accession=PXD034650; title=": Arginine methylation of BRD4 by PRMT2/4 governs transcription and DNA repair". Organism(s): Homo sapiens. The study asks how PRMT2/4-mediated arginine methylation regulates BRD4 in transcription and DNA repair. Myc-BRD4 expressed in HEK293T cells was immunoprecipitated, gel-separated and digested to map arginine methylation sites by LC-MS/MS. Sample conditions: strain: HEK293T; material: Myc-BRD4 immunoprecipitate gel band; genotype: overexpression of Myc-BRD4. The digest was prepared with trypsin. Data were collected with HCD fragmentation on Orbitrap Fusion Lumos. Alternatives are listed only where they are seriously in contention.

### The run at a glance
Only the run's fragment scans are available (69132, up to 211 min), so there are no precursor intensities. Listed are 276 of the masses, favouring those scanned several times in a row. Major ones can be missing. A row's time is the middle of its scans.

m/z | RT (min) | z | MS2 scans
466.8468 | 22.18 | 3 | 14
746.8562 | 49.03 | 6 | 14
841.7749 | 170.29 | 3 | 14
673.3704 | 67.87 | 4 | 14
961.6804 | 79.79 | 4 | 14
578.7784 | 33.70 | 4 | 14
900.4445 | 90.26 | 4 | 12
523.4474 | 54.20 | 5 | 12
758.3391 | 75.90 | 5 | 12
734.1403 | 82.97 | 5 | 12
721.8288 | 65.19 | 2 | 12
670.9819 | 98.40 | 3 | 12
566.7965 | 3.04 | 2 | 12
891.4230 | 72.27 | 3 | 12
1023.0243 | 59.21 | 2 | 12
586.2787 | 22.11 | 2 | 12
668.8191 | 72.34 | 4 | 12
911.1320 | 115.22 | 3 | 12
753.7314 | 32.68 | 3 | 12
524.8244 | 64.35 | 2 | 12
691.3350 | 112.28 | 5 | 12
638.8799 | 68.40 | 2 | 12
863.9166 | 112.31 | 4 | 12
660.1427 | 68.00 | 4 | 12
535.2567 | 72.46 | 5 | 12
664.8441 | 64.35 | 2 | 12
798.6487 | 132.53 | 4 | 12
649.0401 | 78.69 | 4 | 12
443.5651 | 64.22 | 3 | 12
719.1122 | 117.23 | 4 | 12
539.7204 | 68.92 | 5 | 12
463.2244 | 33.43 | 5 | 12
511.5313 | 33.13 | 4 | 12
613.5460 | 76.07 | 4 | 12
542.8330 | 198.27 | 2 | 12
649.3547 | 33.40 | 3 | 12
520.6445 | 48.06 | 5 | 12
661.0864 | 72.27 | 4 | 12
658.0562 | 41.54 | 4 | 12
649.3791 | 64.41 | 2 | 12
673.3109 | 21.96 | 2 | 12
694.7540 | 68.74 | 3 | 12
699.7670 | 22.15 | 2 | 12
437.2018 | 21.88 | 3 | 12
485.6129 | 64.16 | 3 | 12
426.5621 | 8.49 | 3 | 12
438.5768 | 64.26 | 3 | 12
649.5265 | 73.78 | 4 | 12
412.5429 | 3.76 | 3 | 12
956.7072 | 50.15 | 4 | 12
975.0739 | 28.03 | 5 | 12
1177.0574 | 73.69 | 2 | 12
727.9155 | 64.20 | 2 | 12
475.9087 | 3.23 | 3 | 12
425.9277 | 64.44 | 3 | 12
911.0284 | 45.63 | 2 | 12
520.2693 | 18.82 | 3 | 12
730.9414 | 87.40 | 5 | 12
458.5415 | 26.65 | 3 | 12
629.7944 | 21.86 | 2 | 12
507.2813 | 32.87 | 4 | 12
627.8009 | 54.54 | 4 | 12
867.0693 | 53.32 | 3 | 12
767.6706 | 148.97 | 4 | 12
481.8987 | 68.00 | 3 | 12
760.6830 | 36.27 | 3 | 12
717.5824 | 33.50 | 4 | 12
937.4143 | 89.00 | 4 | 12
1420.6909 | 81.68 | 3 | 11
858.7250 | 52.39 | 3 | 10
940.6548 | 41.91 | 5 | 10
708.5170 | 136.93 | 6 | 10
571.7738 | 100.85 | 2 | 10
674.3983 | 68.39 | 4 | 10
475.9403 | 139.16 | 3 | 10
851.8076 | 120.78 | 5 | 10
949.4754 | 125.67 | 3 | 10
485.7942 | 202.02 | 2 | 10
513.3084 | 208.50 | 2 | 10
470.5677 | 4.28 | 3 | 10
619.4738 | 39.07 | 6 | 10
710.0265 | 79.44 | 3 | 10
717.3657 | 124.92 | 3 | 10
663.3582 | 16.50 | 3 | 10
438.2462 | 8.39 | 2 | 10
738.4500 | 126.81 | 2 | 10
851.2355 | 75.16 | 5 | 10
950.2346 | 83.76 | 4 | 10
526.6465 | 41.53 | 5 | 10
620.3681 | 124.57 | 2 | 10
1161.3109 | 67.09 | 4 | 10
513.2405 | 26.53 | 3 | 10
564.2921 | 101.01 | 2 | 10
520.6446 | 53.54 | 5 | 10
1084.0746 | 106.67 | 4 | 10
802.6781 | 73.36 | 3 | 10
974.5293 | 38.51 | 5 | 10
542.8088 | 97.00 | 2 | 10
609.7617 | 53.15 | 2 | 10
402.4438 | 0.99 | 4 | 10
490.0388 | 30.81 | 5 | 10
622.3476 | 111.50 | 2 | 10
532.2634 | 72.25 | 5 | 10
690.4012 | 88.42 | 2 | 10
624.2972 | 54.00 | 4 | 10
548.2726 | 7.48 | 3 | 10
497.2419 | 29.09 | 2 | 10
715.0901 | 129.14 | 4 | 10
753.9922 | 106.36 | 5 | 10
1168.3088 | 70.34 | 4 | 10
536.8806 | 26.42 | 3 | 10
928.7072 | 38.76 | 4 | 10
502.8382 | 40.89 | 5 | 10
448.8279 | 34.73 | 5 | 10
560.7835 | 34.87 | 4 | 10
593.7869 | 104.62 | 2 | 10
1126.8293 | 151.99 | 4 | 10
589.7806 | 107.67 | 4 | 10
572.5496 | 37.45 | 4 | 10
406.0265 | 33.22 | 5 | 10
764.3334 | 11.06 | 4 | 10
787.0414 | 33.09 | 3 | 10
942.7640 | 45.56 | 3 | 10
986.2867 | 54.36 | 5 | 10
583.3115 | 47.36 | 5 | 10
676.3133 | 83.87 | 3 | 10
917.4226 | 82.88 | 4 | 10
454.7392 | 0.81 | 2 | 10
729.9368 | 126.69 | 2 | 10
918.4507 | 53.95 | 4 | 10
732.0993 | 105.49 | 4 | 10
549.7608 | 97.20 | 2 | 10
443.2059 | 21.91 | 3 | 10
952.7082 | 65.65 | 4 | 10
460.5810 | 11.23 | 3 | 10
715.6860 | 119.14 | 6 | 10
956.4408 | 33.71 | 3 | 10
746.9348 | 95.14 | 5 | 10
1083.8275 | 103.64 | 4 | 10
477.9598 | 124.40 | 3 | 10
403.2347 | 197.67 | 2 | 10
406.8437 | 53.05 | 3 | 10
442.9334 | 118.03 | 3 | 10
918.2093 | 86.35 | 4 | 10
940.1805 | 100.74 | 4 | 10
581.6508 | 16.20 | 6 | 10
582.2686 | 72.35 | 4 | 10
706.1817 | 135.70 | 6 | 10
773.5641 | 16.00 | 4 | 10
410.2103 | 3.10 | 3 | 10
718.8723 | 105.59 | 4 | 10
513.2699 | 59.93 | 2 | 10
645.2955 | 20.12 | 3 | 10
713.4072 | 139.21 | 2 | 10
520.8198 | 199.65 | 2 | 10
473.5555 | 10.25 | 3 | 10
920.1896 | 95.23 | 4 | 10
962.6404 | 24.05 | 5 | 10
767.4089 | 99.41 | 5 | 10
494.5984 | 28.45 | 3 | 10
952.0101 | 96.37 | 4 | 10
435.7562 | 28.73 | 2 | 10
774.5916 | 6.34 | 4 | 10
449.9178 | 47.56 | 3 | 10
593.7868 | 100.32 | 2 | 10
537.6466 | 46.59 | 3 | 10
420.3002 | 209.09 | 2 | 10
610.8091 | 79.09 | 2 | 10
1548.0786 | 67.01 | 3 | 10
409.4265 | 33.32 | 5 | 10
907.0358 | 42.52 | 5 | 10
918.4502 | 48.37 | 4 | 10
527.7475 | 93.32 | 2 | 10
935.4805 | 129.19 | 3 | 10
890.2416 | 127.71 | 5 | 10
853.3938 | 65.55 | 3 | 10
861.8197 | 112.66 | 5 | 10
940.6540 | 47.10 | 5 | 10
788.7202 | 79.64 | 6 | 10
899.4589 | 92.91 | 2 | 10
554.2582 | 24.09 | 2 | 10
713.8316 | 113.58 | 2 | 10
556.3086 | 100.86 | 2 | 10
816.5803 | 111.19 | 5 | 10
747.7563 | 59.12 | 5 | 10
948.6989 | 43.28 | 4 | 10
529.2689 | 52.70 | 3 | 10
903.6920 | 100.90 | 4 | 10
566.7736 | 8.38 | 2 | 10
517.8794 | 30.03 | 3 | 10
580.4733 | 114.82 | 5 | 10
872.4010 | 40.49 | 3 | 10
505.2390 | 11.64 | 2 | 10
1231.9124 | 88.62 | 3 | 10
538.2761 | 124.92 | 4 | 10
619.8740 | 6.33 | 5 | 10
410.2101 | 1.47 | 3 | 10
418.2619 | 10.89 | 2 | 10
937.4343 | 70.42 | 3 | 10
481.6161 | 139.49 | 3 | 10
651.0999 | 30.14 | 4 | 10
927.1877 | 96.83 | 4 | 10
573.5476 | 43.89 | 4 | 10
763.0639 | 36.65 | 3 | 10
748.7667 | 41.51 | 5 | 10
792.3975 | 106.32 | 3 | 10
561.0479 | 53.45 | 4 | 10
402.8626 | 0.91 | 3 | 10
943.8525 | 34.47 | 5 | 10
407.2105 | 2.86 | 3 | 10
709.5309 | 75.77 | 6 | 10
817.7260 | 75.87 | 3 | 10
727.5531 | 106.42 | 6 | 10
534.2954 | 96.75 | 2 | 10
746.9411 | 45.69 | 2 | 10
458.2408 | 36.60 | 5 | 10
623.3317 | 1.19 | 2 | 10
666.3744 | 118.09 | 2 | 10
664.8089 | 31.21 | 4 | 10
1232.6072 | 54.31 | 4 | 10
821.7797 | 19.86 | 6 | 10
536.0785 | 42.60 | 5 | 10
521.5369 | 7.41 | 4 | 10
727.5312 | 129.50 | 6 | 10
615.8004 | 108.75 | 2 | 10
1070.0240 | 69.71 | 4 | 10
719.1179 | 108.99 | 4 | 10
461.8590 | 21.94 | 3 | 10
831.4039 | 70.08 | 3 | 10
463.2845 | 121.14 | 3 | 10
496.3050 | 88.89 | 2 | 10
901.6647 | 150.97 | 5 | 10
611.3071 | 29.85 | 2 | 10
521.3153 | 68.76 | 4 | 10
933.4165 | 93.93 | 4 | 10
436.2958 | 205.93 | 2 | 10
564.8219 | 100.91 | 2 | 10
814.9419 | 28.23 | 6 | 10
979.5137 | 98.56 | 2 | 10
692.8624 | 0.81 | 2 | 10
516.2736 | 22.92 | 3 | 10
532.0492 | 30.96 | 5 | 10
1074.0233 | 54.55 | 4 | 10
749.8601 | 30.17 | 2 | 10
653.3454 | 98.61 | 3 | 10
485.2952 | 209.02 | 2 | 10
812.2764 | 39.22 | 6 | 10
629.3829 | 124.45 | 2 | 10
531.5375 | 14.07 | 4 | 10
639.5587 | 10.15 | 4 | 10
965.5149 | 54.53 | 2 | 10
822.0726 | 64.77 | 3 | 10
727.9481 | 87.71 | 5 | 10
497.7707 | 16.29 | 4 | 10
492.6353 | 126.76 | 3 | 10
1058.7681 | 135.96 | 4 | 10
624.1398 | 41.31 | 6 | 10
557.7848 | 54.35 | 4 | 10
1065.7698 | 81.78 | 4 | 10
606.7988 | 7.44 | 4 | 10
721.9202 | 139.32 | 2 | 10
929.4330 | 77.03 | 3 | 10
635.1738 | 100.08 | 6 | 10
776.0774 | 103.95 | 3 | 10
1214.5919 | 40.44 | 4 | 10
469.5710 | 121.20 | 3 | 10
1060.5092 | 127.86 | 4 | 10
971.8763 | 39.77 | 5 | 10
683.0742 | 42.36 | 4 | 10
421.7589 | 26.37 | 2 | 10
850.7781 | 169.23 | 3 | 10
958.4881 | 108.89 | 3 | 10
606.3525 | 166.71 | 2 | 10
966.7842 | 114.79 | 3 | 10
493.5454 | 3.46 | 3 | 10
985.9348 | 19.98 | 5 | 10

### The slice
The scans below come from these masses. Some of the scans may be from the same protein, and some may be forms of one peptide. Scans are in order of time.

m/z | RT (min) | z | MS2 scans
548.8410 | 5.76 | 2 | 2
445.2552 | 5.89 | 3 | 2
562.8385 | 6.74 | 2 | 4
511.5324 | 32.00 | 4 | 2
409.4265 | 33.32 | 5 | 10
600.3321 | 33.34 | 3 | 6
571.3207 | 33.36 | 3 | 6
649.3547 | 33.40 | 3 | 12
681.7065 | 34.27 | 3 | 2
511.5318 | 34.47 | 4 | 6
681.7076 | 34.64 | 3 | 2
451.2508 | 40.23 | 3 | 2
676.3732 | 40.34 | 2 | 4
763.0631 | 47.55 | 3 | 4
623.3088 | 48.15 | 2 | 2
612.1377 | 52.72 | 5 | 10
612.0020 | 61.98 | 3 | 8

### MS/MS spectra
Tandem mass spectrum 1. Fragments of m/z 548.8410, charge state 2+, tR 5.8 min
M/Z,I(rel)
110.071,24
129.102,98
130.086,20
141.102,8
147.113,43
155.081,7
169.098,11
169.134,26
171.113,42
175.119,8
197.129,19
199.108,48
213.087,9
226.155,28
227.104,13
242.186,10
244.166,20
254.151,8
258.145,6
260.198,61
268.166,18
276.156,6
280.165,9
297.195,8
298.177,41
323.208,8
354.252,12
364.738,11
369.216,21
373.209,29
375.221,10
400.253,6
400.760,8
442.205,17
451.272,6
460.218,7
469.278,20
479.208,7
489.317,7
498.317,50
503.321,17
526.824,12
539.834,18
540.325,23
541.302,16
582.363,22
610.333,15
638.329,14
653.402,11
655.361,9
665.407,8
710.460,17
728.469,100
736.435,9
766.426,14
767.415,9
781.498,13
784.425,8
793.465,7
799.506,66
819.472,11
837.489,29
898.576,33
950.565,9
Sequences that fit: {"TPVAPKKDLK": "high, 99%"}
Peak annotations:
129.102  y1-H2O
130.086  y1-NH3
141.102  int(AP-CO)
147.113  y1
169.098  int(AP)
169.134  int(PV-CO)
171.113  a2
197.129  int(PV)
199.108  b2
226.155  int(PK)
242.186  y2-H2O
260.198  y2
268.166  int(PVA)
280.165  b3-H2O
297.195  int(APK)
298.177  b3
354.252  int(PKK)
364.738  y6^2
369.216  b4
375.221  y3
400.253  y7^2
469.278  int(PKKD)
489.317  y9-H2O^2
498.317  y9^2
503.321  y4
539.834  precursor-H2O^2
540.325  precursor-NH3^2
582.363  int(PKKDL)
710.460  y6-H2O
728.469  y6
781.498  y7-H2O
799.506  y7
819.472  b8-H2O
837.489  b8
898.576  y8
950.565  b9

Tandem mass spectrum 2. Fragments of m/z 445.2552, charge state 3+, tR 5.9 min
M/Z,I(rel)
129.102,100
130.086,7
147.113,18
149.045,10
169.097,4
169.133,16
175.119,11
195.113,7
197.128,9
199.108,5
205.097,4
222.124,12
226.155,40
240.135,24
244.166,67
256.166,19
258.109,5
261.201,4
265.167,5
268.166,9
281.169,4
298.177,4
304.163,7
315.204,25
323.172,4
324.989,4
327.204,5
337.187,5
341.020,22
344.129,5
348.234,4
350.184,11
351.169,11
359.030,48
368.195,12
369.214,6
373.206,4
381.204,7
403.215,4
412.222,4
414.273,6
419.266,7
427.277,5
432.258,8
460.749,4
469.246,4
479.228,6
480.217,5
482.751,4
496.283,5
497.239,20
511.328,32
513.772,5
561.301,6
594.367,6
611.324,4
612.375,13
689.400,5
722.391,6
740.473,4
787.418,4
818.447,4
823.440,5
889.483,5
Sequences that fit: {"[Gln->pyro-Glu]-QKQEPKTPVAPK": "high, 99%"}
Peak annotations:
129.102  y1-H2O
130.086  y1-NH3
147.113  y1
169.097  int(AP)
169.133  int(PV-CO)
197.128  int(PV)
199.108  int(TP)
222.124  b2-H2O
226.155  y2-H2O
240.135  b2
244.166  y2
256.166  y5^2
258.109  int(QE)
268.166  int(PVA)
298.177  y3-NH3
315.204  y3
327.204  int(PKT)
350.184  b3-H2O
351.169  b3-NH3
368.195  b3
369.214  int(TPVA)
403.215  b7-H2O^2
412.222  b7^2
414.273  y4
419.266  y8^2
460.749  b8^2
469.246  a4
479.228  b4-H2O
480.217  b4-NH3
497.239  b4
511.328  y5
594.367  y6-H2O
612.375  y6
722.391  b6
740.473  y7
823.440  b7

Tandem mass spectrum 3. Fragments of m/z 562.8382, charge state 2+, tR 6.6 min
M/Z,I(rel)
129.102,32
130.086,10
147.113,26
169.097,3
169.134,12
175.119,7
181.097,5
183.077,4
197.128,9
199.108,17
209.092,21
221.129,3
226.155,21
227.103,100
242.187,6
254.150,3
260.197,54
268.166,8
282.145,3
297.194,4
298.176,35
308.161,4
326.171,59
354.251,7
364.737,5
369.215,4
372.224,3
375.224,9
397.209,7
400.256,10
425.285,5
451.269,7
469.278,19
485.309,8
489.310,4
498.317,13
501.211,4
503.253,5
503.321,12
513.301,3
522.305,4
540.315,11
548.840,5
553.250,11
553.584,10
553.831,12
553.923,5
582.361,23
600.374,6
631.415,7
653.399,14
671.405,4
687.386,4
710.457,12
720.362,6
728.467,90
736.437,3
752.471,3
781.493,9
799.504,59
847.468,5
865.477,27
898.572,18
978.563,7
Relative to scan 1, the neutral mass is about 27.99 Da heavier. Shared peaks include that scan's y3, y4, y6, y6^2, y7, y7^2, y8 and y9^2. Moved by the same mass: that scan's b2 to 227.103, b3 to 326.171, b4 to 397.209, b8 to 865.477, b9 to 978.563.
Sequences that fit: {"[Formyl]-TPVAPKKDLK": "medium, 75%", "T[Formyl]PVAPKKDLK": "very low, 10%"}
Too few site-determining ions to place the modification firmly.
Peak annotations (first sequence):
129.102  y1-H2O
130.086  y1-NH3
147.113  y1
169.097  int(AP)
169.134  int(PV-CO)
197.128  int(PV)
199.108  a2
209.092  b2-H2O
226.155  int(PK)
227.103  b2
242.187  y2-H2O
260.197  y2
268.166  int(PVA)
297.194  int(APK)
298.176  a3
308.161  b3-H2O
326.171  b3
354.251  int(PKK)
364.737  y6^2
369.215  a4
372.224  int(KKD)
375.224  y3
397.209  b4
400.256  y7^2
425.285  int(APKK)
469.278  int(PKKD)
485.309  y4-H2O
489.310  y9-H2O^2
498.317  y9^2
503.321  y4
553.831  precursor-H2O^2
582.361  int(PKKDL)
631.415  y5
710.457  y6-H2O
728.467  y6
781.493  y7-H2O
799.504  y7
847.468  b8-H2O
865.477  b8
898.572  y8
978.563  b9

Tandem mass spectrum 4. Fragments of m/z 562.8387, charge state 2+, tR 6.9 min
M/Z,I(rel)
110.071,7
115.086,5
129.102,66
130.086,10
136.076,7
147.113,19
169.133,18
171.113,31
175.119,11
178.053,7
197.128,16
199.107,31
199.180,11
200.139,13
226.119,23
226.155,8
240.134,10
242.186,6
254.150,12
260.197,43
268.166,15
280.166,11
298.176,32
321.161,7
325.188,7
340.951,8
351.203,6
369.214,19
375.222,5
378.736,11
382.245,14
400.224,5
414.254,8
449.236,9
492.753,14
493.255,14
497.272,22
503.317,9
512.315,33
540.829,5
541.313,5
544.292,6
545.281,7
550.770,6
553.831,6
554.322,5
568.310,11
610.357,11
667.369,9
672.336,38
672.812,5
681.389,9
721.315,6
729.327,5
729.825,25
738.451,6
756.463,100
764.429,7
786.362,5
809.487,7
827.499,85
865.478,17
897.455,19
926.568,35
Against scan 1, this peptide measures about 28.00 Da heavier. The peaks in common include that scan's b2, b3, b4, y1, y2, y3 and y4. Shifted by that mass, divided by the ion's charge: that scan's b8 to 865.478, y6 to 756.463, y6^2 to 378.736, y7 to 827.499, y7^2 to 414.254.
Sequences that fit: {"TPVAPK[Formyl]KDLK": "medium, 70%", "TPVAPKK[Formyl]DLK": "very low, 15%"}
Too few site-determining ions to place the modification firmly.
Peak annotations (first sequence):
129.102  y1-H2O
130.086  y1-NH3
147.113  y1
169.133  int(PV-CO)
171.113  a2
197.128  int(PV)
199.107  b2
226.155  int(PK[Formyl]-CO)
242.186  y2-H2O
254.150  int(PK[Formyl])
260.197  y2
268.166  int(PVA)
280.166  b3-H2O
298.176  b3
325.188  int(APK[Formyl])
351.203  b4-H2O
369.214  b4
375.222  y3
378.736  y6^2
382.245  int(PK[Formyl]K)
414.254  y7^2
497.272  int(PK[Formyl]KD)
503.317  y4
512.315  y9^2
553.831  precursor-H2O^2
554.322  precursor-NH3^2
610.357  int(PK[Formyl]KDL)
738.451  y6-H2O
756.463  y6
809.487  y7-H2O
827.499  y7
865.478  b8
926.568  y8

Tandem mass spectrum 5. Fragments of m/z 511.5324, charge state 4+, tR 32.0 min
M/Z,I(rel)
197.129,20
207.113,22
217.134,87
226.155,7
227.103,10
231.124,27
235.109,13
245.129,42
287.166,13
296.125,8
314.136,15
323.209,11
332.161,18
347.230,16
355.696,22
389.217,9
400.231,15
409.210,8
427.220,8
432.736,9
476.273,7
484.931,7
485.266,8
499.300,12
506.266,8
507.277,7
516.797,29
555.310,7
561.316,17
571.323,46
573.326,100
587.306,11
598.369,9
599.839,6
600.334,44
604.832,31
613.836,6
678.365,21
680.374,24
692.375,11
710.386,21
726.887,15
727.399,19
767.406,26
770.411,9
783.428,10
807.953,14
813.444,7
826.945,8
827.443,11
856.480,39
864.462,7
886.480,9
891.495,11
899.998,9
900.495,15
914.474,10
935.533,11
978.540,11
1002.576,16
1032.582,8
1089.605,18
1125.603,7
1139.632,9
Sequences that fit: {"PFSPSLRPEPPKHPESIK": "high, 99%"}
Peak annotations:
207.113  int(FS-CO)
217.134  a2
226.155  int(PK)
227.103  int(PE)
235.109  int(FS)
245.129  b2
287.166  y5^2
296.125  int(PES-H2O)
314.136  int(PES)
323.209  int(PPK)
332.161  b3
347.230  y3
355.696  y6^2
427.220  int(PESI)
476.273  y4
506.266  b9^2
507.277  precursor-NH3^4
516.797  y9^2
555.310  y5-H2O
571.323  y15^3
573.326  y5
600.334  y16^3
680.374  int(PSLRPE)
692.375  y6-H2O
710.386  y6
726.887  b13-H2O^2
807.953  y14^2
856.480  y15^2
899.998  y16^2
900.495  y16^2 isotope
935.533  y8
1032.582  y9

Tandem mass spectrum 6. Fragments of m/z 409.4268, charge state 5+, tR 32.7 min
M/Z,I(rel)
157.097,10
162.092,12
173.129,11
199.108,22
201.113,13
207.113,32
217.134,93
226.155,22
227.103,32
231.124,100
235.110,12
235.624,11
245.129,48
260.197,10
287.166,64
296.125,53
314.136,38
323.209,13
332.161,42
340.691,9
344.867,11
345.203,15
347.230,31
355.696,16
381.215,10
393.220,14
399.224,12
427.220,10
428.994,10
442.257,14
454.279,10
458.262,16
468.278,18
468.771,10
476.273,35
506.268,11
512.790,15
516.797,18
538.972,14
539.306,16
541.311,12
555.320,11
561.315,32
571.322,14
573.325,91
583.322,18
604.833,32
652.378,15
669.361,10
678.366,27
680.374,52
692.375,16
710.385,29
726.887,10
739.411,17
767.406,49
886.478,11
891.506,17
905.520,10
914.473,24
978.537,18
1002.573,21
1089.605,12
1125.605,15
The same neutral mass as scan 5, at another charge. Shared peaks include scan 5's y3, y4, y5, y5^2, y6, y6^2, y9^2 and y15^3.
Sequences that fit: {"PFSPSLRPEPPKHPESIK": "high, 98%"}
Peak annotations:
199.108  int(PE-CO)
207.113  int(FS-CO)
217.134  a2
226.155  int(PK)
227.103  int(PE)
235.110  int(FS)
245.129  b2
260.197  y2
287.166  y5^2
296.125  int(PES-H2O)
314.136  int(PES)
323.209  int(PPK)
332.161  b3
344.867  y9^3
347.230  y3
355.696  y6^2
393.220  b7^2
427.220  int(PESI)
454.279  int(PSLR)
458.262  y4-H2O
476.273  y4
506.268  b9^2
516.797  y9^2
538.972  y14^3
539.306  y14^3 isotope
555.320  y5-H2O
571.322  y15^3
573.325  y5
680.374  int(PSLRPE)
692.375  y6-H2O
710.385  y6
726.887  b13-H2O^2

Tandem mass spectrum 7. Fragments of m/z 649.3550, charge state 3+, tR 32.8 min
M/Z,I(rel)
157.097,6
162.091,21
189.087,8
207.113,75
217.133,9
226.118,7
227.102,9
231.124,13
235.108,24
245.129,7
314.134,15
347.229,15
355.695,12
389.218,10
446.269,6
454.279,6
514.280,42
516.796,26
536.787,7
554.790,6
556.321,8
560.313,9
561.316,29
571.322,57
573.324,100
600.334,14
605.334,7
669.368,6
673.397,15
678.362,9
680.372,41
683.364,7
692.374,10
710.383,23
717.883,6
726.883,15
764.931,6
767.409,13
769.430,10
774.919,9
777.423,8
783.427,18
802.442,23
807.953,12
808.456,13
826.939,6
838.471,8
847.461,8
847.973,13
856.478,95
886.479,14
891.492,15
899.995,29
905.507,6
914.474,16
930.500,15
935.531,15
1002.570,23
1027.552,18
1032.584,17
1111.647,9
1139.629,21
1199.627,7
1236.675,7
Relative to scan 6, this peptide measures about 97.05 Da lighter. Recurring here: scan 6's y3, y5, y6, y6^2, y9^2 and y15^3. Moved by the same mass: scan 6's b3 to 235.108 (b2 here).
Sequences that fit: {"FSPSLRPEPPKHPESIK": "high, 99%"}
Peak annotations:
207.113  a2
227.102  int(PE)
235.108  b2
314.134  int(PES)
347.229  y3
355.695  y6^2
454.279  int(PSLR)
516.796  y9^2
554.790  b10^2
571.322  y15^3
573.324  y5
600.334  y16^3
678.362  b12-H2O^2
680.372  int(PSLRPE)
692.374  y6-H2O
710.383  y6
807.953  y14^2
808.456  y14^2 isotope
838.471  y7
847.973  y15-NH3^2
856.478  y15^2
886.479  a8
899.995  y16^2
914.474  b8
935.531  y8
1032.584  y9
1236.675  b11

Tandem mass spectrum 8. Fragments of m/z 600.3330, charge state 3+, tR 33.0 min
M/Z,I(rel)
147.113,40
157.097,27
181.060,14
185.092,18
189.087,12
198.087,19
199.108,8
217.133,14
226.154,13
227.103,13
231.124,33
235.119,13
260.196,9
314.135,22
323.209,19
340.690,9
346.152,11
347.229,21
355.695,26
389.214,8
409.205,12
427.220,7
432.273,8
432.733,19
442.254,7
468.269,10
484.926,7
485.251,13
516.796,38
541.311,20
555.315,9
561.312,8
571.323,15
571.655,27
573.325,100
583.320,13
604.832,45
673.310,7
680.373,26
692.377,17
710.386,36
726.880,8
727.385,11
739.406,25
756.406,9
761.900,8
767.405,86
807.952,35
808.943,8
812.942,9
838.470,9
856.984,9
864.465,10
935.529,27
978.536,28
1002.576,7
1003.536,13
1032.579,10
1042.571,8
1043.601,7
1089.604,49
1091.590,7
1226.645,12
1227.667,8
Compared with scan 7, the neutral mass is about 147.07 Da lighter. Recurring here: that scan's y6, y6^2, y7, y8, y9, y9^2, y14^2 and y15^3. Moved by the same mass: that scan's b8 to 767.405 (b7 here), b11 to 1089.604 (b10 here).
Sequences that fit: {"SPSLRPEPPKHPESIK": "high, 99%"}
Peak annotations:
147.113  y1
157.097  a2
185.092  b2
199.108  int(PE-CO)
226.154  int(PK)
227.103  int(PE)
235.119  int(HP)
260.196  y2
314.135  int(PES)
323.209  int(PPK)
347.229  y3
355.695  y6^2
427.220  int(PESI)
432.733  b8^2
468.269  y8^2
516.796  y9^2
541.311  b5
555.315  y5-H2O
571.323  y15^3
571.655  y15^3 isotope
573.325  y5
604.832  b11-H2O^2
680.373  int(PSLRPE)
692.377  y6-H2O
710.386  y6
726.880  b13^2
727.385  b13^2 isotope
739.406  a7
767.405  b7
807.952  y14^2
838.470  y7
864.465  b8
935.529  y8
1032.579  y9
1089.604  b10

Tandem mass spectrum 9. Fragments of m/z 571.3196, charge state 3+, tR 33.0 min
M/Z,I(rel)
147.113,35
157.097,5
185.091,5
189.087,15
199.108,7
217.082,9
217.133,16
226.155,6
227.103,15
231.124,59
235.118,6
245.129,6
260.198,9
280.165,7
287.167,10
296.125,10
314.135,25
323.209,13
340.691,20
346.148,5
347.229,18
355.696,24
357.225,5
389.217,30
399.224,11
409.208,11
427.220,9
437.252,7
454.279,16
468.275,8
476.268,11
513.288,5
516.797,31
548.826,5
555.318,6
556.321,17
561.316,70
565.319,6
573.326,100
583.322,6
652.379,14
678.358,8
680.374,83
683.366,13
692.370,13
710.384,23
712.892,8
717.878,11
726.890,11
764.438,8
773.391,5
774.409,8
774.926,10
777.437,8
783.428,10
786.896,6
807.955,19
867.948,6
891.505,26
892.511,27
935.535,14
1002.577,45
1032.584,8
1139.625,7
Relative to scan 8, the neutral mass is about 87.04 Da lighter. The peaks in common include scan 8's y5, y6, y6^2, y8, y8^2, y9, y9^2 and y14^2. Moved by the same mass, divided by the ion's charge: scan 8's b5 to 454.279 (b4 here), b7 to 680.374 (b6 here), b8^2 to 389.217 (b7^2 here), b10 to 1002.577 (b9 here), b13^2 to 683.366 (b12^2 here).
Sequences that fit: {"PSLRPEPPKHPESIK": "high, 99%"}
Peak annotations:
147.113  y1
157.097  a2
185.091  b2
189.087  int(ES-CO)
199.108  int(PE-CO)
217.082  int(ES)
226.155  int(PK)
227.103  int(PE)
235.118  int(HP)
260.198  y2
280.165  b3-H2O
287.167  y5^2
296.125  int(PES-H2O)
314.135  int(PES)
323.209  int(PPK)
340.691  b6^2
347.229  y3
355.696  y6^2
357.225  int(SLR)
389.217  b7^2
427.220  int(PESI)
437.252  b4-NH3
454.279  b4
468.275  y8^2
476.268  y4
516.797  y9^2
555.318  y5-H2O
561.316  b10-H2O^2
565.319  precursor-H2O^3
573.326  y5
652.379  a6
680.374  b6
683.366  b12^2
692.370  y6-H2O
710.384  y6
717.878  b13-H2O^2
726.890  b13^2
764.438  y13^2
783.428  b14^2
807.955  y14^2
935.535  y8
1002.577  b9
1032.584  y9
1139.625  b10

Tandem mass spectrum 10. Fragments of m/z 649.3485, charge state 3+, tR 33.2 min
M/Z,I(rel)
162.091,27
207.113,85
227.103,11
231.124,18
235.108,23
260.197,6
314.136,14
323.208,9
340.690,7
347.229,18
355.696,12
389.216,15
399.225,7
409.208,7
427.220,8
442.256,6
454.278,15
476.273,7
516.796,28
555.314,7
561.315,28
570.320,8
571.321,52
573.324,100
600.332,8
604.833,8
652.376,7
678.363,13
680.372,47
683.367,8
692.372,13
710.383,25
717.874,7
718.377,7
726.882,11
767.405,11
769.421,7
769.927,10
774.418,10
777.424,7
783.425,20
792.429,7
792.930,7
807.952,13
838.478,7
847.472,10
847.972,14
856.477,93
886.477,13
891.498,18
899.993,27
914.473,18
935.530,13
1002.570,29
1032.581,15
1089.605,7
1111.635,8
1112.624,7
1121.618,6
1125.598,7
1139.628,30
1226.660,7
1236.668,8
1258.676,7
The same precursor as scan 7 and at about the same time. The peaks in common include that scan's y8, y9, y9^2, y14^2, y15^2, y15^3, y16^2 and y16^3.
Sequences that fit: {"FSPSLRPEPPKHPESIK": "fairly high, 90%"}
Peak annotations:
207.113  a2
227.103  int(PE)
235.108  b2
260.197  y2
314.136  int(PES)
323.208  int(PPK)
347.229  y3
355.696  y6^2
427.220  int(PESI)
454.278  int(PSLR)
476.273  y4
516.796  y9^2
555.314  y5-H2O
571.321  y15^3
573.324  y5
600.332  y16^3
678.363  b12-H2O^2
680.372  int(PSLRPE)
692.372  y6-H2O
710.383  y6
807.952  y14^2
838.478  y7
847.472  y15-H2O^2
847.972  y15-NH3^2
856.477  y15^2
886.477  a8
899.993  y16^2
914.473  b8
935.530  y8
1032.581  y9
1236.668  b11
1258.676  y11

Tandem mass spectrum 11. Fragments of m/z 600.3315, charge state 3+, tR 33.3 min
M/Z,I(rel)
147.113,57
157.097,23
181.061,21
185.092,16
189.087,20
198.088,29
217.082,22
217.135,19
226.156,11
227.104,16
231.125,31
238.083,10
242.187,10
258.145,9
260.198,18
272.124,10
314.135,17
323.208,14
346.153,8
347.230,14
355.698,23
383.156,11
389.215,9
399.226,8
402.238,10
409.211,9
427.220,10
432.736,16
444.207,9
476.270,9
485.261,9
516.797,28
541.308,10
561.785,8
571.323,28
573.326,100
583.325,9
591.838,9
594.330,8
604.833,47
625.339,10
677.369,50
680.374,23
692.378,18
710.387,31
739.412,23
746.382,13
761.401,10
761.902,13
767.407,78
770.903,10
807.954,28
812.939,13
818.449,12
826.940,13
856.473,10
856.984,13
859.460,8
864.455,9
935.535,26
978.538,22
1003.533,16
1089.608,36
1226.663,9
Same precursor as scan 8 and at about the same time. Recurring here: that scan's y3, y5, y6, y6^2, y8, y9^2, y14^2 and y15^3.
Sequences that fit: {"SPSLRPEPPKHPESIK": "high, 99%"}
Peak annotations:
147.113  y1
157.097  a2
185.092  b2
189.087  int(ES-CO)
217.082  int(ES)
226.156  int(PK)
227.104  int(PE)
242.187  y2-H2O
260.198  y2
272.124  b3
314.135  int(PES)
323.208  int(PPK)
347.230  y3
355.698  y6^2
427.220  int(PESI)
432.736  b8^2
476.270  y4
516.797  y9^2
541.308  b5
571.323  y15^3
573.326  y5
594.330  precursor-H2O^3
604.833  b11-H2O^2
680.374  int(PSLRPE)
692.378  y6-H2O
710.387  y6
739.412  a7
761.401  b14-H2O^2
761.902  b14-H2O^2 isotope
767.407  b7
807.954  y14^2
826.940  b15^2
856.473  y15^2
864.455  b8
935.535  y8
1089.608  b10
1226.663  b11

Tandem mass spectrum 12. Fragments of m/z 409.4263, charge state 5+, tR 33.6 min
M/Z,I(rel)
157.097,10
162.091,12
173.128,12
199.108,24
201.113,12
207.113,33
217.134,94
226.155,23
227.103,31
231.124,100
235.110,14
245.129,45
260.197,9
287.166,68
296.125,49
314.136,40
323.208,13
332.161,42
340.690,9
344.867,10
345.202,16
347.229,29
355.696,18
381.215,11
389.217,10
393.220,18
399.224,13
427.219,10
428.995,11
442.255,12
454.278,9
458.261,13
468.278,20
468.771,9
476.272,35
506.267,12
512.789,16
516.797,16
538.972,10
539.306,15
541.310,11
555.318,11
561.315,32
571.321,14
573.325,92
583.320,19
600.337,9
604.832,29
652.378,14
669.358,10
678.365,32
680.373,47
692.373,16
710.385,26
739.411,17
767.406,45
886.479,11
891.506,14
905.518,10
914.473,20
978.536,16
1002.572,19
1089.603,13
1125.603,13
The same precursor as scan 6. The peaks in common include scan 6's y5, y5^2, y6, y6^2, y9^2, y9^3, y14^3 and y15^3.
Sequences that fit: {"PFSPSLRPEPPKHPESIK": "high, 98%"}
Peak annotations:
199.108  int(PE-CO)
207.113  int(FS-CO)
217.134  a2
226.155  int(PK)
227.103  int(PE)
235.110  int(FS)
245.129  b2
260.197  y2
287.166  y5^2
296.125  int(PES-H2O)
314.136  int(PES)
323.208  int(PPK)
332.161  b3
344.867  y9^3
347.229  y3
355.696  y6^2
393.220  b7^2
427.219  int(PESI)
454.278  int(PSLR)
458.261  y4-H2O
476.272  y4
506.267  b9^2
516.797  y9^2
538.972  y14^3
539.306  y14^3 isotope
555.318  y5-H2O
571.321  y15^3
573.325  y5
600.337  y16^3
680.373  int(PSLRPE)
692.373  y6-H2O
710.385  y6

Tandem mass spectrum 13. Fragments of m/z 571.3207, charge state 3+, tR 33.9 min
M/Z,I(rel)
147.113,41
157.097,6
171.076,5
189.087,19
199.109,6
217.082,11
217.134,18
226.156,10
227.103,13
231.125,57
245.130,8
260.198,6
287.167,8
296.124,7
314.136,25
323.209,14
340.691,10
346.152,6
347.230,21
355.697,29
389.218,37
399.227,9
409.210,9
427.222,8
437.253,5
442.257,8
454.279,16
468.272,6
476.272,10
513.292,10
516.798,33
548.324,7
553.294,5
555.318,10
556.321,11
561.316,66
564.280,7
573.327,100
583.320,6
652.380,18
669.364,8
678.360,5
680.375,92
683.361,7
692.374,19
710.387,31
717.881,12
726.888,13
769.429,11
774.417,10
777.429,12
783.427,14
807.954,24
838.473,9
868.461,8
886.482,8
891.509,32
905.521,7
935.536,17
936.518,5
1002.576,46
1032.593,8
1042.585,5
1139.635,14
The same precursor as scan 9. The peaks in common include scan 9's y5^2, y6, y6^2, y8, y8^2, y9, y9^2 and y14^2.
Sequences that fit: {"PSLRPEPPKHPESIK": "high, 99%"}
Peak annotations:
147.113  y1
157.097  a2
189.087  int(ES-CO)
199.109  int(PE-CO)
217.082  int(ES)
226.156  int(PK)
227.103  int(PE)
260.198  y2
287.167  y5^2
296.124  int(PES-H2O)
314.136  int(PES)
323.209  int(PPK)
340.691  b6^2
347.230  y3
355.697  y6^2
389.218  b7^2
427.222  int(PESI)
437.253  b4-NH3
454.279  b4
468.272  y8^2
476.272  y4
516.798  y9^2
555.318  y5-H2O
561.316  b10-H2O^2
573.327  y5
652.380  a6
680.375  b6
692.374  y6-H2O
710.387  y6
717.881  b13-H2O^2
726.888  b13^2
774.417  b14-H2O^2
777.429  b7
783.427  b14^2
807.954  y14^2
838.473  y7
935.536  y8
1002.576  b9
1032.593  y9
1139.635  b10

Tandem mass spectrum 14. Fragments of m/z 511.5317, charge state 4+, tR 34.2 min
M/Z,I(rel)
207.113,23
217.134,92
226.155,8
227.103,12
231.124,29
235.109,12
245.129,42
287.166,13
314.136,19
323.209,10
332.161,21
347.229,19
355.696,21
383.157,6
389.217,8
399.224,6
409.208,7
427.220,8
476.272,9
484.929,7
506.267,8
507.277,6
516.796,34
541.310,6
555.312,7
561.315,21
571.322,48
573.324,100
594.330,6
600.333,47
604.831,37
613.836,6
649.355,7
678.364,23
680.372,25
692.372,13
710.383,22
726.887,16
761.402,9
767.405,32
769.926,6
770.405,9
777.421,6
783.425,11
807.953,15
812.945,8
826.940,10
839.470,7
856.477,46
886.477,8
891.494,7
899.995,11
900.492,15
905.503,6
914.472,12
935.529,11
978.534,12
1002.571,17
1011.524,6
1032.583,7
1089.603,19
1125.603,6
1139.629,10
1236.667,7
Same neutral mass as scan 6, at another charge. The peaks in common include that scan's y3, y4, y5, y5^2, y6, y6^2, y9^2 and y15^3.
Sequences that fit: {"PFSPSLRPEPPKHPESIK": "high, 99%"}
Peak annotations:
207.113  int(FS-CO)
217.134  a2
226.155  int(PK)
227.103  int(PE)
235.109  int(FS)
245.129  b2
287.166  y5^2
314.136  int(PES)
323.209  int(PPK)
332.161  b3
347.229  y3
355.696  y6^2
427.220  int(PESI)
476.272  y4
506.267  b9^2
507.277  precursor-NH3^4
516.796  y9^2
555.312  y5-H2O
571.322  y15^3
573.324  y5
600.333  y16^3
649.355  y17^3
680.372  int(PSLRPE)
692.372  y6-H2O
710.383  y6
726.887  b13-H2O^2
807.953  y14^2
856.477  y15^2
899.995  y16^2
900.492  y16^2 isotope
935.529  y8
1011.524  b9
1032.583  y9

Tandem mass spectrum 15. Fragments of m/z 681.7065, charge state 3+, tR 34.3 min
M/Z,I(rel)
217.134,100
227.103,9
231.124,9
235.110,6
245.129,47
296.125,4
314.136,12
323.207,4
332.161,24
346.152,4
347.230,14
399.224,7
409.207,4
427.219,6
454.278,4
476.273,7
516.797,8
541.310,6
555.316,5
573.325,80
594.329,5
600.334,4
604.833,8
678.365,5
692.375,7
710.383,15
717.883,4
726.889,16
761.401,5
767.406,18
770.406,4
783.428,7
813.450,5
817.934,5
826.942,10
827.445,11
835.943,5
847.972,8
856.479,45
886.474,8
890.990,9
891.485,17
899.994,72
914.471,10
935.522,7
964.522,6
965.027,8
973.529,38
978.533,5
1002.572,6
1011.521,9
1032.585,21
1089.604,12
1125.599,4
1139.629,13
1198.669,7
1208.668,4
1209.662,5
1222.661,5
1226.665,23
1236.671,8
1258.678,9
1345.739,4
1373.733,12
Same neutral mass as scan 14, in a different charge state and at about the same time. Recurring here: scan 14's y4, y5, y6, y9, y9^2, y15^2, y16^2 and y16^3.
Sequences that fit: {"PFSPSLRPEPPKHPESIK": "high, 99%"}
Peak annotations:
217.134  a2
227.103  int(PE)
235.110  int(FS)
245.129  b2
296.125  int(PES-H2O)
314.136  int(PES)
323.207  int(PPK)
332.161  b3
347.230  y3
427.219  int(PESI)
454.278  int(PSLR)
476.273  y4
516.797  y9^2
555.316  y5-H2O
573.325  y5
600.334  y16^3
692.375  y6-H2O
710.383  y6
726.889  b13-H2O^2
847.972  y15-NH3^2
856.479  y15^2
890.990  y16-H2O^2
891.485  y16-NH3^2
899.994  y16^2
964.522  y17-H2O^2
965.027  y17-H2O^2 isotope
973.529  y17^2
1011.521  b9
1032.585  y9
1258.678  y11

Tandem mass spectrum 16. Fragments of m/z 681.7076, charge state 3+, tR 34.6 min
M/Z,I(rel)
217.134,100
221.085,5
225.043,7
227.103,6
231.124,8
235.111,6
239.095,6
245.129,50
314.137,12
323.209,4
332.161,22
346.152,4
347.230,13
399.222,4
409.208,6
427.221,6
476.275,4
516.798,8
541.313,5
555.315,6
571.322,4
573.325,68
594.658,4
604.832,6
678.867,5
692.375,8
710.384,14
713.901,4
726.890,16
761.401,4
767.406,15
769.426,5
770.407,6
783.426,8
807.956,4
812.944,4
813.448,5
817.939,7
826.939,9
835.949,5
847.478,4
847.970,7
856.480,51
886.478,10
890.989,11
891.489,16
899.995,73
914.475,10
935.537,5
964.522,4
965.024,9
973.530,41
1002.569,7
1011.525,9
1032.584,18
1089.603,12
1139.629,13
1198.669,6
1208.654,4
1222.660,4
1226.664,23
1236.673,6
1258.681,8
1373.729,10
The same neutral mass as scan 5, in a different charge state, but 3 min later. Recurring here: scan 5's y6, y8, y9, y9^2, y14^2, y15^2, y15^3 and y16^2.
Sequences that fit: {"PFSPSLRPEPPKHPESIK": "high, 99%"}
Peak annotations:
217.134  a2
227.103  int(PE)
235.111  int(FS)
245.129  b2
314.137  int(PES)
323.209  int(PPK)
332.161  b3
347.230  y3
427.221  int(PESI)
476.275  y4
516.798  y9^2
555.315  y5-H2O
571.322  y15^3
573.325  y5
692.375  y6-H2O
710.384  y6
726.890  b13-H2O^2
807.956  y14^2
847.478  y15-H2O^2
847.970  y15-NH3^2
856.480  y15^2
890.989  y16-H2O^2
891.489  y16-NH3^2
899.995  y16^2
935.537  y8
964.522  y17-H2O^2
965.024  y17-NH3^2
973.530  y17^2
1011.525  b9
1032.584  y9
1258.681  y11

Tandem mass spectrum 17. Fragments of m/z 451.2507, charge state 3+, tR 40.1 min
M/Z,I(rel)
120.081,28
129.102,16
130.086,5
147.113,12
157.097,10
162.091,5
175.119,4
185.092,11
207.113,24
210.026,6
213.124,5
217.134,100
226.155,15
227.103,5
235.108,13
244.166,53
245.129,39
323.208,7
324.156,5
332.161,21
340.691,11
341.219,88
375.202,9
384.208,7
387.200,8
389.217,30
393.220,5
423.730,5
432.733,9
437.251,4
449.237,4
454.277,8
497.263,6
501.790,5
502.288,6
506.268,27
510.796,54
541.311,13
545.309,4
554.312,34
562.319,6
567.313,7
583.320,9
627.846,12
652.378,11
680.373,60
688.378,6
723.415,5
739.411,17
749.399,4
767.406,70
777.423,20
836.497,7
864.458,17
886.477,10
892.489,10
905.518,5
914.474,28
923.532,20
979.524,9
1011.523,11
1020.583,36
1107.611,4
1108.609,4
Compared with scan 12, the neutral mass is about 691.36 Da lighter. Recurring here: scan 12's b2, b3, b7^2 and b9^2.
Sequences that fit: {"PFSPSLRPEPPK": "high, 99%"}
Peak annotations:
120.081  Imm-F
129.102  y1-H2O
130.086  y1-NH3
147.113  y1
157.097  int(SP-CO)
185.092  int(SP)
207.113  int(FS-CO)
217.134  a2
226.155  y2-H2O
227.103  int(PE)
235.108  int(FS)
244.166  y2
245.129  b2
323.208  y3-H2O
324.156  int(PEP)
332.161  b3
341.219  y3
393.220  b7^2
454.277  int(PSLR)
497.263  b9-H2O^2
501.790  y9-H2O^2
502.288  y9-H2O^2 isotope
506.268  b9^2
510.796  y9^2
545.309  y10-H2O^2
554.312  y10^2
567.313  y5
627.846  y11^2
680.373  int(PSLRPE)
723.415  y6
836.497  y7
905.518  y8-H2O
923.532  y8
1011.523  b9
1020.583  y9
1107.611  y10
1108.609  y10 isotope

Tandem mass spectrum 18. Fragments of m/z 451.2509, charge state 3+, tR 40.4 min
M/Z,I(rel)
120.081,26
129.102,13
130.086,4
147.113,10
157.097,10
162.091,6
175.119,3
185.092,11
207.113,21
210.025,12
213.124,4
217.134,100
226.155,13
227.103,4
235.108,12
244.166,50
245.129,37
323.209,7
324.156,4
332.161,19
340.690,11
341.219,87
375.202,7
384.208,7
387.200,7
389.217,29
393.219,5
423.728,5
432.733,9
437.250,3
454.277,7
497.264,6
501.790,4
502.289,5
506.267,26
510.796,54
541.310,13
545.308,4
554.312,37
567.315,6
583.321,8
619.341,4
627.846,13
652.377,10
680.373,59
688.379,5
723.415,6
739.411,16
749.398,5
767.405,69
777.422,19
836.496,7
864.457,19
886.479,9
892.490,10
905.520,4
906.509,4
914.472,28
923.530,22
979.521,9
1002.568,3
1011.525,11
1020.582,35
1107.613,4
The same precursor as scan 17 and at about the same time. The peaks in common include that scan's y6, y7, y8, y9, y9^2, y10, y10^2 and y11^2.
Sequences that fit: {"PFSPSLRPEPPK": "high, 99%"}
Peak annotations:
120.081  Imm-F
129.102  y1-H2O
130.086  y1-NH3
147.113  y1
157.097  int(SP-CO)
185.092  int(SP)
207.113  int(FS-CO)
217.134  a2
226.155  y2-H2O
227.103  int(PE)
235.108  int(FS)
244.166  y2
245.129  b2
323.209  y3-H2O
324.156  int(PEP)
332.161  b3
341.219  y3
393.219  b7^2
454.277  int(PSLR)
497.264  b9-H2O^2
501.790  y9-H2O^2
502.289  y9-H2O^2 isotope
506.267  b9^2
510.796  y9^2
545.308  y10-H2O^2
554.312  y10^2
567.315  y5
627.846  y11^2
680.373  int(PSLRPE)
723.415  y6
836.496  y7
905.520  y8-H2O
906.509  y8-NH3
923.530  y8
1002.568  y9-H2O
1011.525  b9
1020.582  y9
1107.613  y10

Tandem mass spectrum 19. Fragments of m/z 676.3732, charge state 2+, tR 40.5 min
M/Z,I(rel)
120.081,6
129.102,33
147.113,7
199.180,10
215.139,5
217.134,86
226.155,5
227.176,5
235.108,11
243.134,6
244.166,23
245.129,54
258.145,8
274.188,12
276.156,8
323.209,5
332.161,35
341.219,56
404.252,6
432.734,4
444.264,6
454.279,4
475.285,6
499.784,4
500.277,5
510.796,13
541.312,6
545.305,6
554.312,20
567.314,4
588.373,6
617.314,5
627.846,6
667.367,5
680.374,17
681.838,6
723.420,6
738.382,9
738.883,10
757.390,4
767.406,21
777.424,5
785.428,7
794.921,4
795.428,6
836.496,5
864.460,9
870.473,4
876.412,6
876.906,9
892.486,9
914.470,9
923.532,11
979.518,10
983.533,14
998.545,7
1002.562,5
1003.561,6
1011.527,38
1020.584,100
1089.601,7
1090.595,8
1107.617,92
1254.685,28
Same neutral mass as scan 18, in a different charge state and at about the same time. Recurring here: scan 18's y6, y7, y8, y9, y9^2, y10, y10^2 and y11^2.
Sequences that fit: {"PFSPSLRPEPPK": "high, 99%"}
Peak annotations:
120.081  Imm-F
129.102  y1-H2O
147.113  y1
217.134  a2
226.155  y2-H2O
235.108  int(FS)
244.166  y2
245.129  b2
323.209  y3-H2O
332.161  b3
341.219  y3
454.279  int(PSLR)
510.796  y9^2
545.305  y10-H2O^2
554.312  y10^2
567.314  y5
627.846  y11^2
667.367  precursor-H2O^2
680.374  int(PSLRPE)
723.420  y6
785.428  b7
836.496  y7
923.532  y8
983.533  a9
1003.561  y9-NH3
1011.527  b9
1020.584  y9
1089.601  y10-H2O
1090.595  y10-NH3
1107.617  y10
1254.685  y11

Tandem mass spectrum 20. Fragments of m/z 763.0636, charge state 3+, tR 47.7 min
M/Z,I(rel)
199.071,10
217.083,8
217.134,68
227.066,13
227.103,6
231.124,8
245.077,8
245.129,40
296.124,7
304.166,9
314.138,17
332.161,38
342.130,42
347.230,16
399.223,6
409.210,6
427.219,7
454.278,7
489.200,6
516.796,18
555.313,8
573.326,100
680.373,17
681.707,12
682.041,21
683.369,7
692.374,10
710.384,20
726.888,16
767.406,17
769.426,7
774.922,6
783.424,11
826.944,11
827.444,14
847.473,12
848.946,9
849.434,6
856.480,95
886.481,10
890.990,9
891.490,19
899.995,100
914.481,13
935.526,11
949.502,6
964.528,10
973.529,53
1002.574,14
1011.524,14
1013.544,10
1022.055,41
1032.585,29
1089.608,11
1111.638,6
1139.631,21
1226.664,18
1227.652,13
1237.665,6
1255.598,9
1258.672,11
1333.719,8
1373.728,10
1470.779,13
Against scan 16, the neutral mass is about 244.07 Da heavier. Shared peaks include scan 16's y6, y8, y9, y9^2, y11, y15^2, y16^2 and y17^2. Shifted by that mass: that scan's b2 to 489.200 (b4 here), b9 to 1255.598 (b11 here).
Sequences that fit: {"[Formyl]-SEPFSPSLRPEPPKHPESIK": "medium, 70%", "S[Formyl]EPFSPSLRPEPPKHPESIK": "very low, 15%"}
Too few site-determining ions to place the modification firmly.
Peak annotations (first sequence):
217.083  a2
217.134  int(PF-CO)
227.066  b2-H2O
227.103  int(EP)
245.077  b2
245.129  int(PF)
314.138  a3
332.161  int(PFS)
342.130  b3
347.230  y3
427.219  int(PESI)
454.278  int(PSLR)
489.200  b4
516.796  y9^2
555.313  y5-H2O
573.326  y5
680.373  int(PSLRPE)
681.707  y18^3
682.041  y18^3 isotope
692.374  y6-H2O
710.384  y6
847.473  y15-H2O^2
856.480  y15^2
890.990  y16-H2O^2
891.490  y16-NH3^2
899.995  y16^2
935.526  y8
964.528  y17-H2O^2
973.529  y17^2
1013.544  y18-NH3^2
1022.055  y18^2
1032.585  y9
1255.598  b11
1258.672  y11

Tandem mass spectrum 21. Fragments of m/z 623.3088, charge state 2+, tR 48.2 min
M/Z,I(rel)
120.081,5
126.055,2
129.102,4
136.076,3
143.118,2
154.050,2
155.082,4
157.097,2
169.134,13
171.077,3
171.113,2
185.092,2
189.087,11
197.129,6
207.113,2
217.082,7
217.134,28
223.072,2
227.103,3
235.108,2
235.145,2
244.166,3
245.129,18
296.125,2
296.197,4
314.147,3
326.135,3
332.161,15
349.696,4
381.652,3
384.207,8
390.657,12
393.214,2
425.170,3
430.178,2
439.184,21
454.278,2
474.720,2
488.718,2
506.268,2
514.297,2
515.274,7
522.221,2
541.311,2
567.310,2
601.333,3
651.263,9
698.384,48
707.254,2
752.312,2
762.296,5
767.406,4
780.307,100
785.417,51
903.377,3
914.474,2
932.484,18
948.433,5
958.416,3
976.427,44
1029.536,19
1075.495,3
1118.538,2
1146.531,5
Sequences that fit: {"SEPFSPSLRPE": "high, 99%"}
Peak annotations:
120.081  Imm-F
189.087  a2
217.082  b2
227.103  y2-H2O
296.125  b3-H2O
332.161  int(PFS)
349.696  y6^2
384.207  y7-H2O^2
393.214  y7^2
454.278  int(PSLR)
506.268  y9-H2O^2
514.297  y4
515.274  y9^2
601.333  y5
698.384  y6
767.406  y7-H2O
785.417  y7
914.474  y8-H2O
932.484  y8
1029.536  y9

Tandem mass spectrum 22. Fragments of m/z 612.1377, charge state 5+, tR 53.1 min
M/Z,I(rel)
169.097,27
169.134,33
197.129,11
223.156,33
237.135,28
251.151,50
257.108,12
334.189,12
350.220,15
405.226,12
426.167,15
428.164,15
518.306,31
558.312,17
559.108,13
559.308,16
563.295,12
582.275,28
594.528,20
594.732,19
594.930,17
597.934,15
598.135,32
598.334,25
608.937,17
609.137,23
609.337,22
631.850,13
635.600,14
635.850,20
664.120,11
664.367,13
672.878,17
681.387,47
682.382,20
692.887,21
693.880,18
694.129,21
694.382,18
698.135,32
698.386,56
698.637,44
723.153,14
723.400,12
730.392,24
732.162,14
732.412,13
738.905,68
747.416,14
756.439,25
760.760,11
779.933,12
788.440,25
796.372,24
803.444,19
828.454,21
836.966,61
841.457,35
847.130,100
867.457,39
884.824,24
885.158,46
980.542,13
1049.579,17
Sequences that fit: {"APVHLPQRPEMKPVDVGRPVIRPPEQN": "fairly high, 90%"}
Peak annotations:
169.097  b2
334.189  int(PVH)
350.220  int(VHL)
405.226  b4
518.306  b5
558.312  y15^3
597.934  y26^5
598.135  y26^5 isotope
598.334  y26^5 2nd isotope
631.850  y11^2
672.878  y12-NH3^2
681.387  y12^2
692.887  b12^2
730.392  y13-NH3^2
732.412  b13-H2O^2
738.905  y13^2
779.933  y14-NH3^2
788.440  y14^2
828.454  y15-NH3^2
836.966  y15^2
847.130  y22^3
884.824  y23^3
885.158  y23^3 isotope
1049.579  y9

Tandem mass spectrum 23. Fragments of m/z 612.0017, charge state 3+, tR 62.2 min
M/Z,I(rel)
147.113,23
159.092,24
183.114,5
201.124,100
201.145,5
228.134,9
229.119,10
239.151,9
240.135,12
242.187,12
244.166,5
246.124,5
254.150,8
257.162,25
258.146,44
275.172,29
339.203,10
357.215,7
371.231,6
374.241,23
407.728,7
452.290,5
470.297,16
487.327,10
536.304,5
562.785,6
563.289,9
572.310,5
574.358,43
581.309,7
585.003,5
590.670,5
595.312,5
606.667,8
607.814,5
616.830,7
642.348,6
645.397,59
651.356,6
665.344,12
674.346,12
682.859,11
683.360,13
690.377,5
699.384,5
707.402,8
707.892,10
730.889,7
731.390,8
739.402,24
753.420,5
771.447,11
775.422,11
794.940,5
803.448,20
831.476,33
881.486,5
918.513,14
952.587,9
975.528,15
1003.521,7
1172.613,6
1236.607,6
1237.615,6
Sequences that fit: {"DLKIKNM[Oxidation]GSWASLVQK": "high, 99%"}
Peak annotations:
147.113  y1
159.092  Imm-W
201.124  a2
228.134  int(VQ)
229.119  b2
242.187  int(LK)
244.166  y4^2
257.162  y2-H2O
258.146  y2-NH3
275.172  y2
339.203  b3-H2O
357.215  b3
371.231  int(ASLV)
374.241  y3
407.728  y7-NH3^2
452.290  b4-H2O
470.297  b4
487.327  y4
574.358  y5
590.670  precursor-CH4SO^3
595.312  b10^2
645.397  y6
665.344  b12-H2O^2
674.346  b12^2
682.859  y12^2
683.360  y12^2 isotope
707.402  y13-CH4SO^2
730.889  b13^2
731.390  b13^2 isotope
739.402  y13^2
771.447  y14-CH4SO^2
794.940  y14-NH3^2
803.448  y14^2
831.476  y7
918.513  y8
975.528  y9
1003.521  b9
1172.613  y11-CH4SO
1236.607  y11
1237.615  y11 isotope

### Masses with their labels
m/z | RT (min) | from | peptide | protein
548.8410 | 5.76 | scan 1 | TPVAPKKDLK | BRD4
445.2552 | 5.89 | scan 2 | [Gln->pyro-Glu]-QKQEPKTPVAPK | BRD4
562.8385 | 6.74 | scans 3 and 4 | [Formyl]-TPVAPKKDLK (site uncertain) | BRD4
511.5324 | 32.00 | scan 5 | PFSPSLRPEPPKHPESIK | BRD4
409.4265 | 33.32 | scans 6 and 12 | PFSPSLRPEPPKHPESIK | BRD4
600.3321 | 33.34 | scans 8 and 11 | SPSLRPEPPKHPESIK | BRD4
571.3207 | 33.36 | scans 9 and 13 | PSLRPEPPKHPESIK | BRD4
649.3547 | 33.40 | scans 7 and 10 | FSPSLRPEPPKHPESIK | BRD4
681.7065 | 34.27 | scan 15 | PFSPSLRPEPPKHPESIK | BRD4
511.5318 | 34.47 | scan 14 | PFSPSLRPEPPKHPESIK | BRD4
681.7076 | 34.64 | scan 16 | PFSPSLRPEPPKHPESIK | BRD4
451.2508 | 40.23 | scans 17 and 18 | PFSPSLRPEPPK | BRD4
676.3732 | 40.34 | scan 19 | PFSPSLRPEPPK | BRD4
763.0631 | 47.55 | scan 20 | [Formyl]-SEPFSPSLRPEPPKHPESIK (site uncertain) | BRD4
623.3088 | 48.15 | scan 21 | SEPFSPSLRPE | BRD4
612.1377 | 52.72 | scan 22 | APVHLPQRPEMKPVDVGRPVIRPPEQN | BRD4
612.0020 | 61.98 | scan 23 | DLKIKNM[Oxidation]GSWASLVQK | BRD4

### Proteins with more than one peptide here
- Scans 1, 2, 3, 4, 5, 6, 7, 8, 9, 10, 11, 12, 13, 14, 15, 16, 17, 18, 19, 20, 21, 22 and 23: 11 peptides of Bromodomain-containing protein 4 (BRD4, O60885). These scans cover residues 1122-1168 and 1180-1208 of its 1362 residues.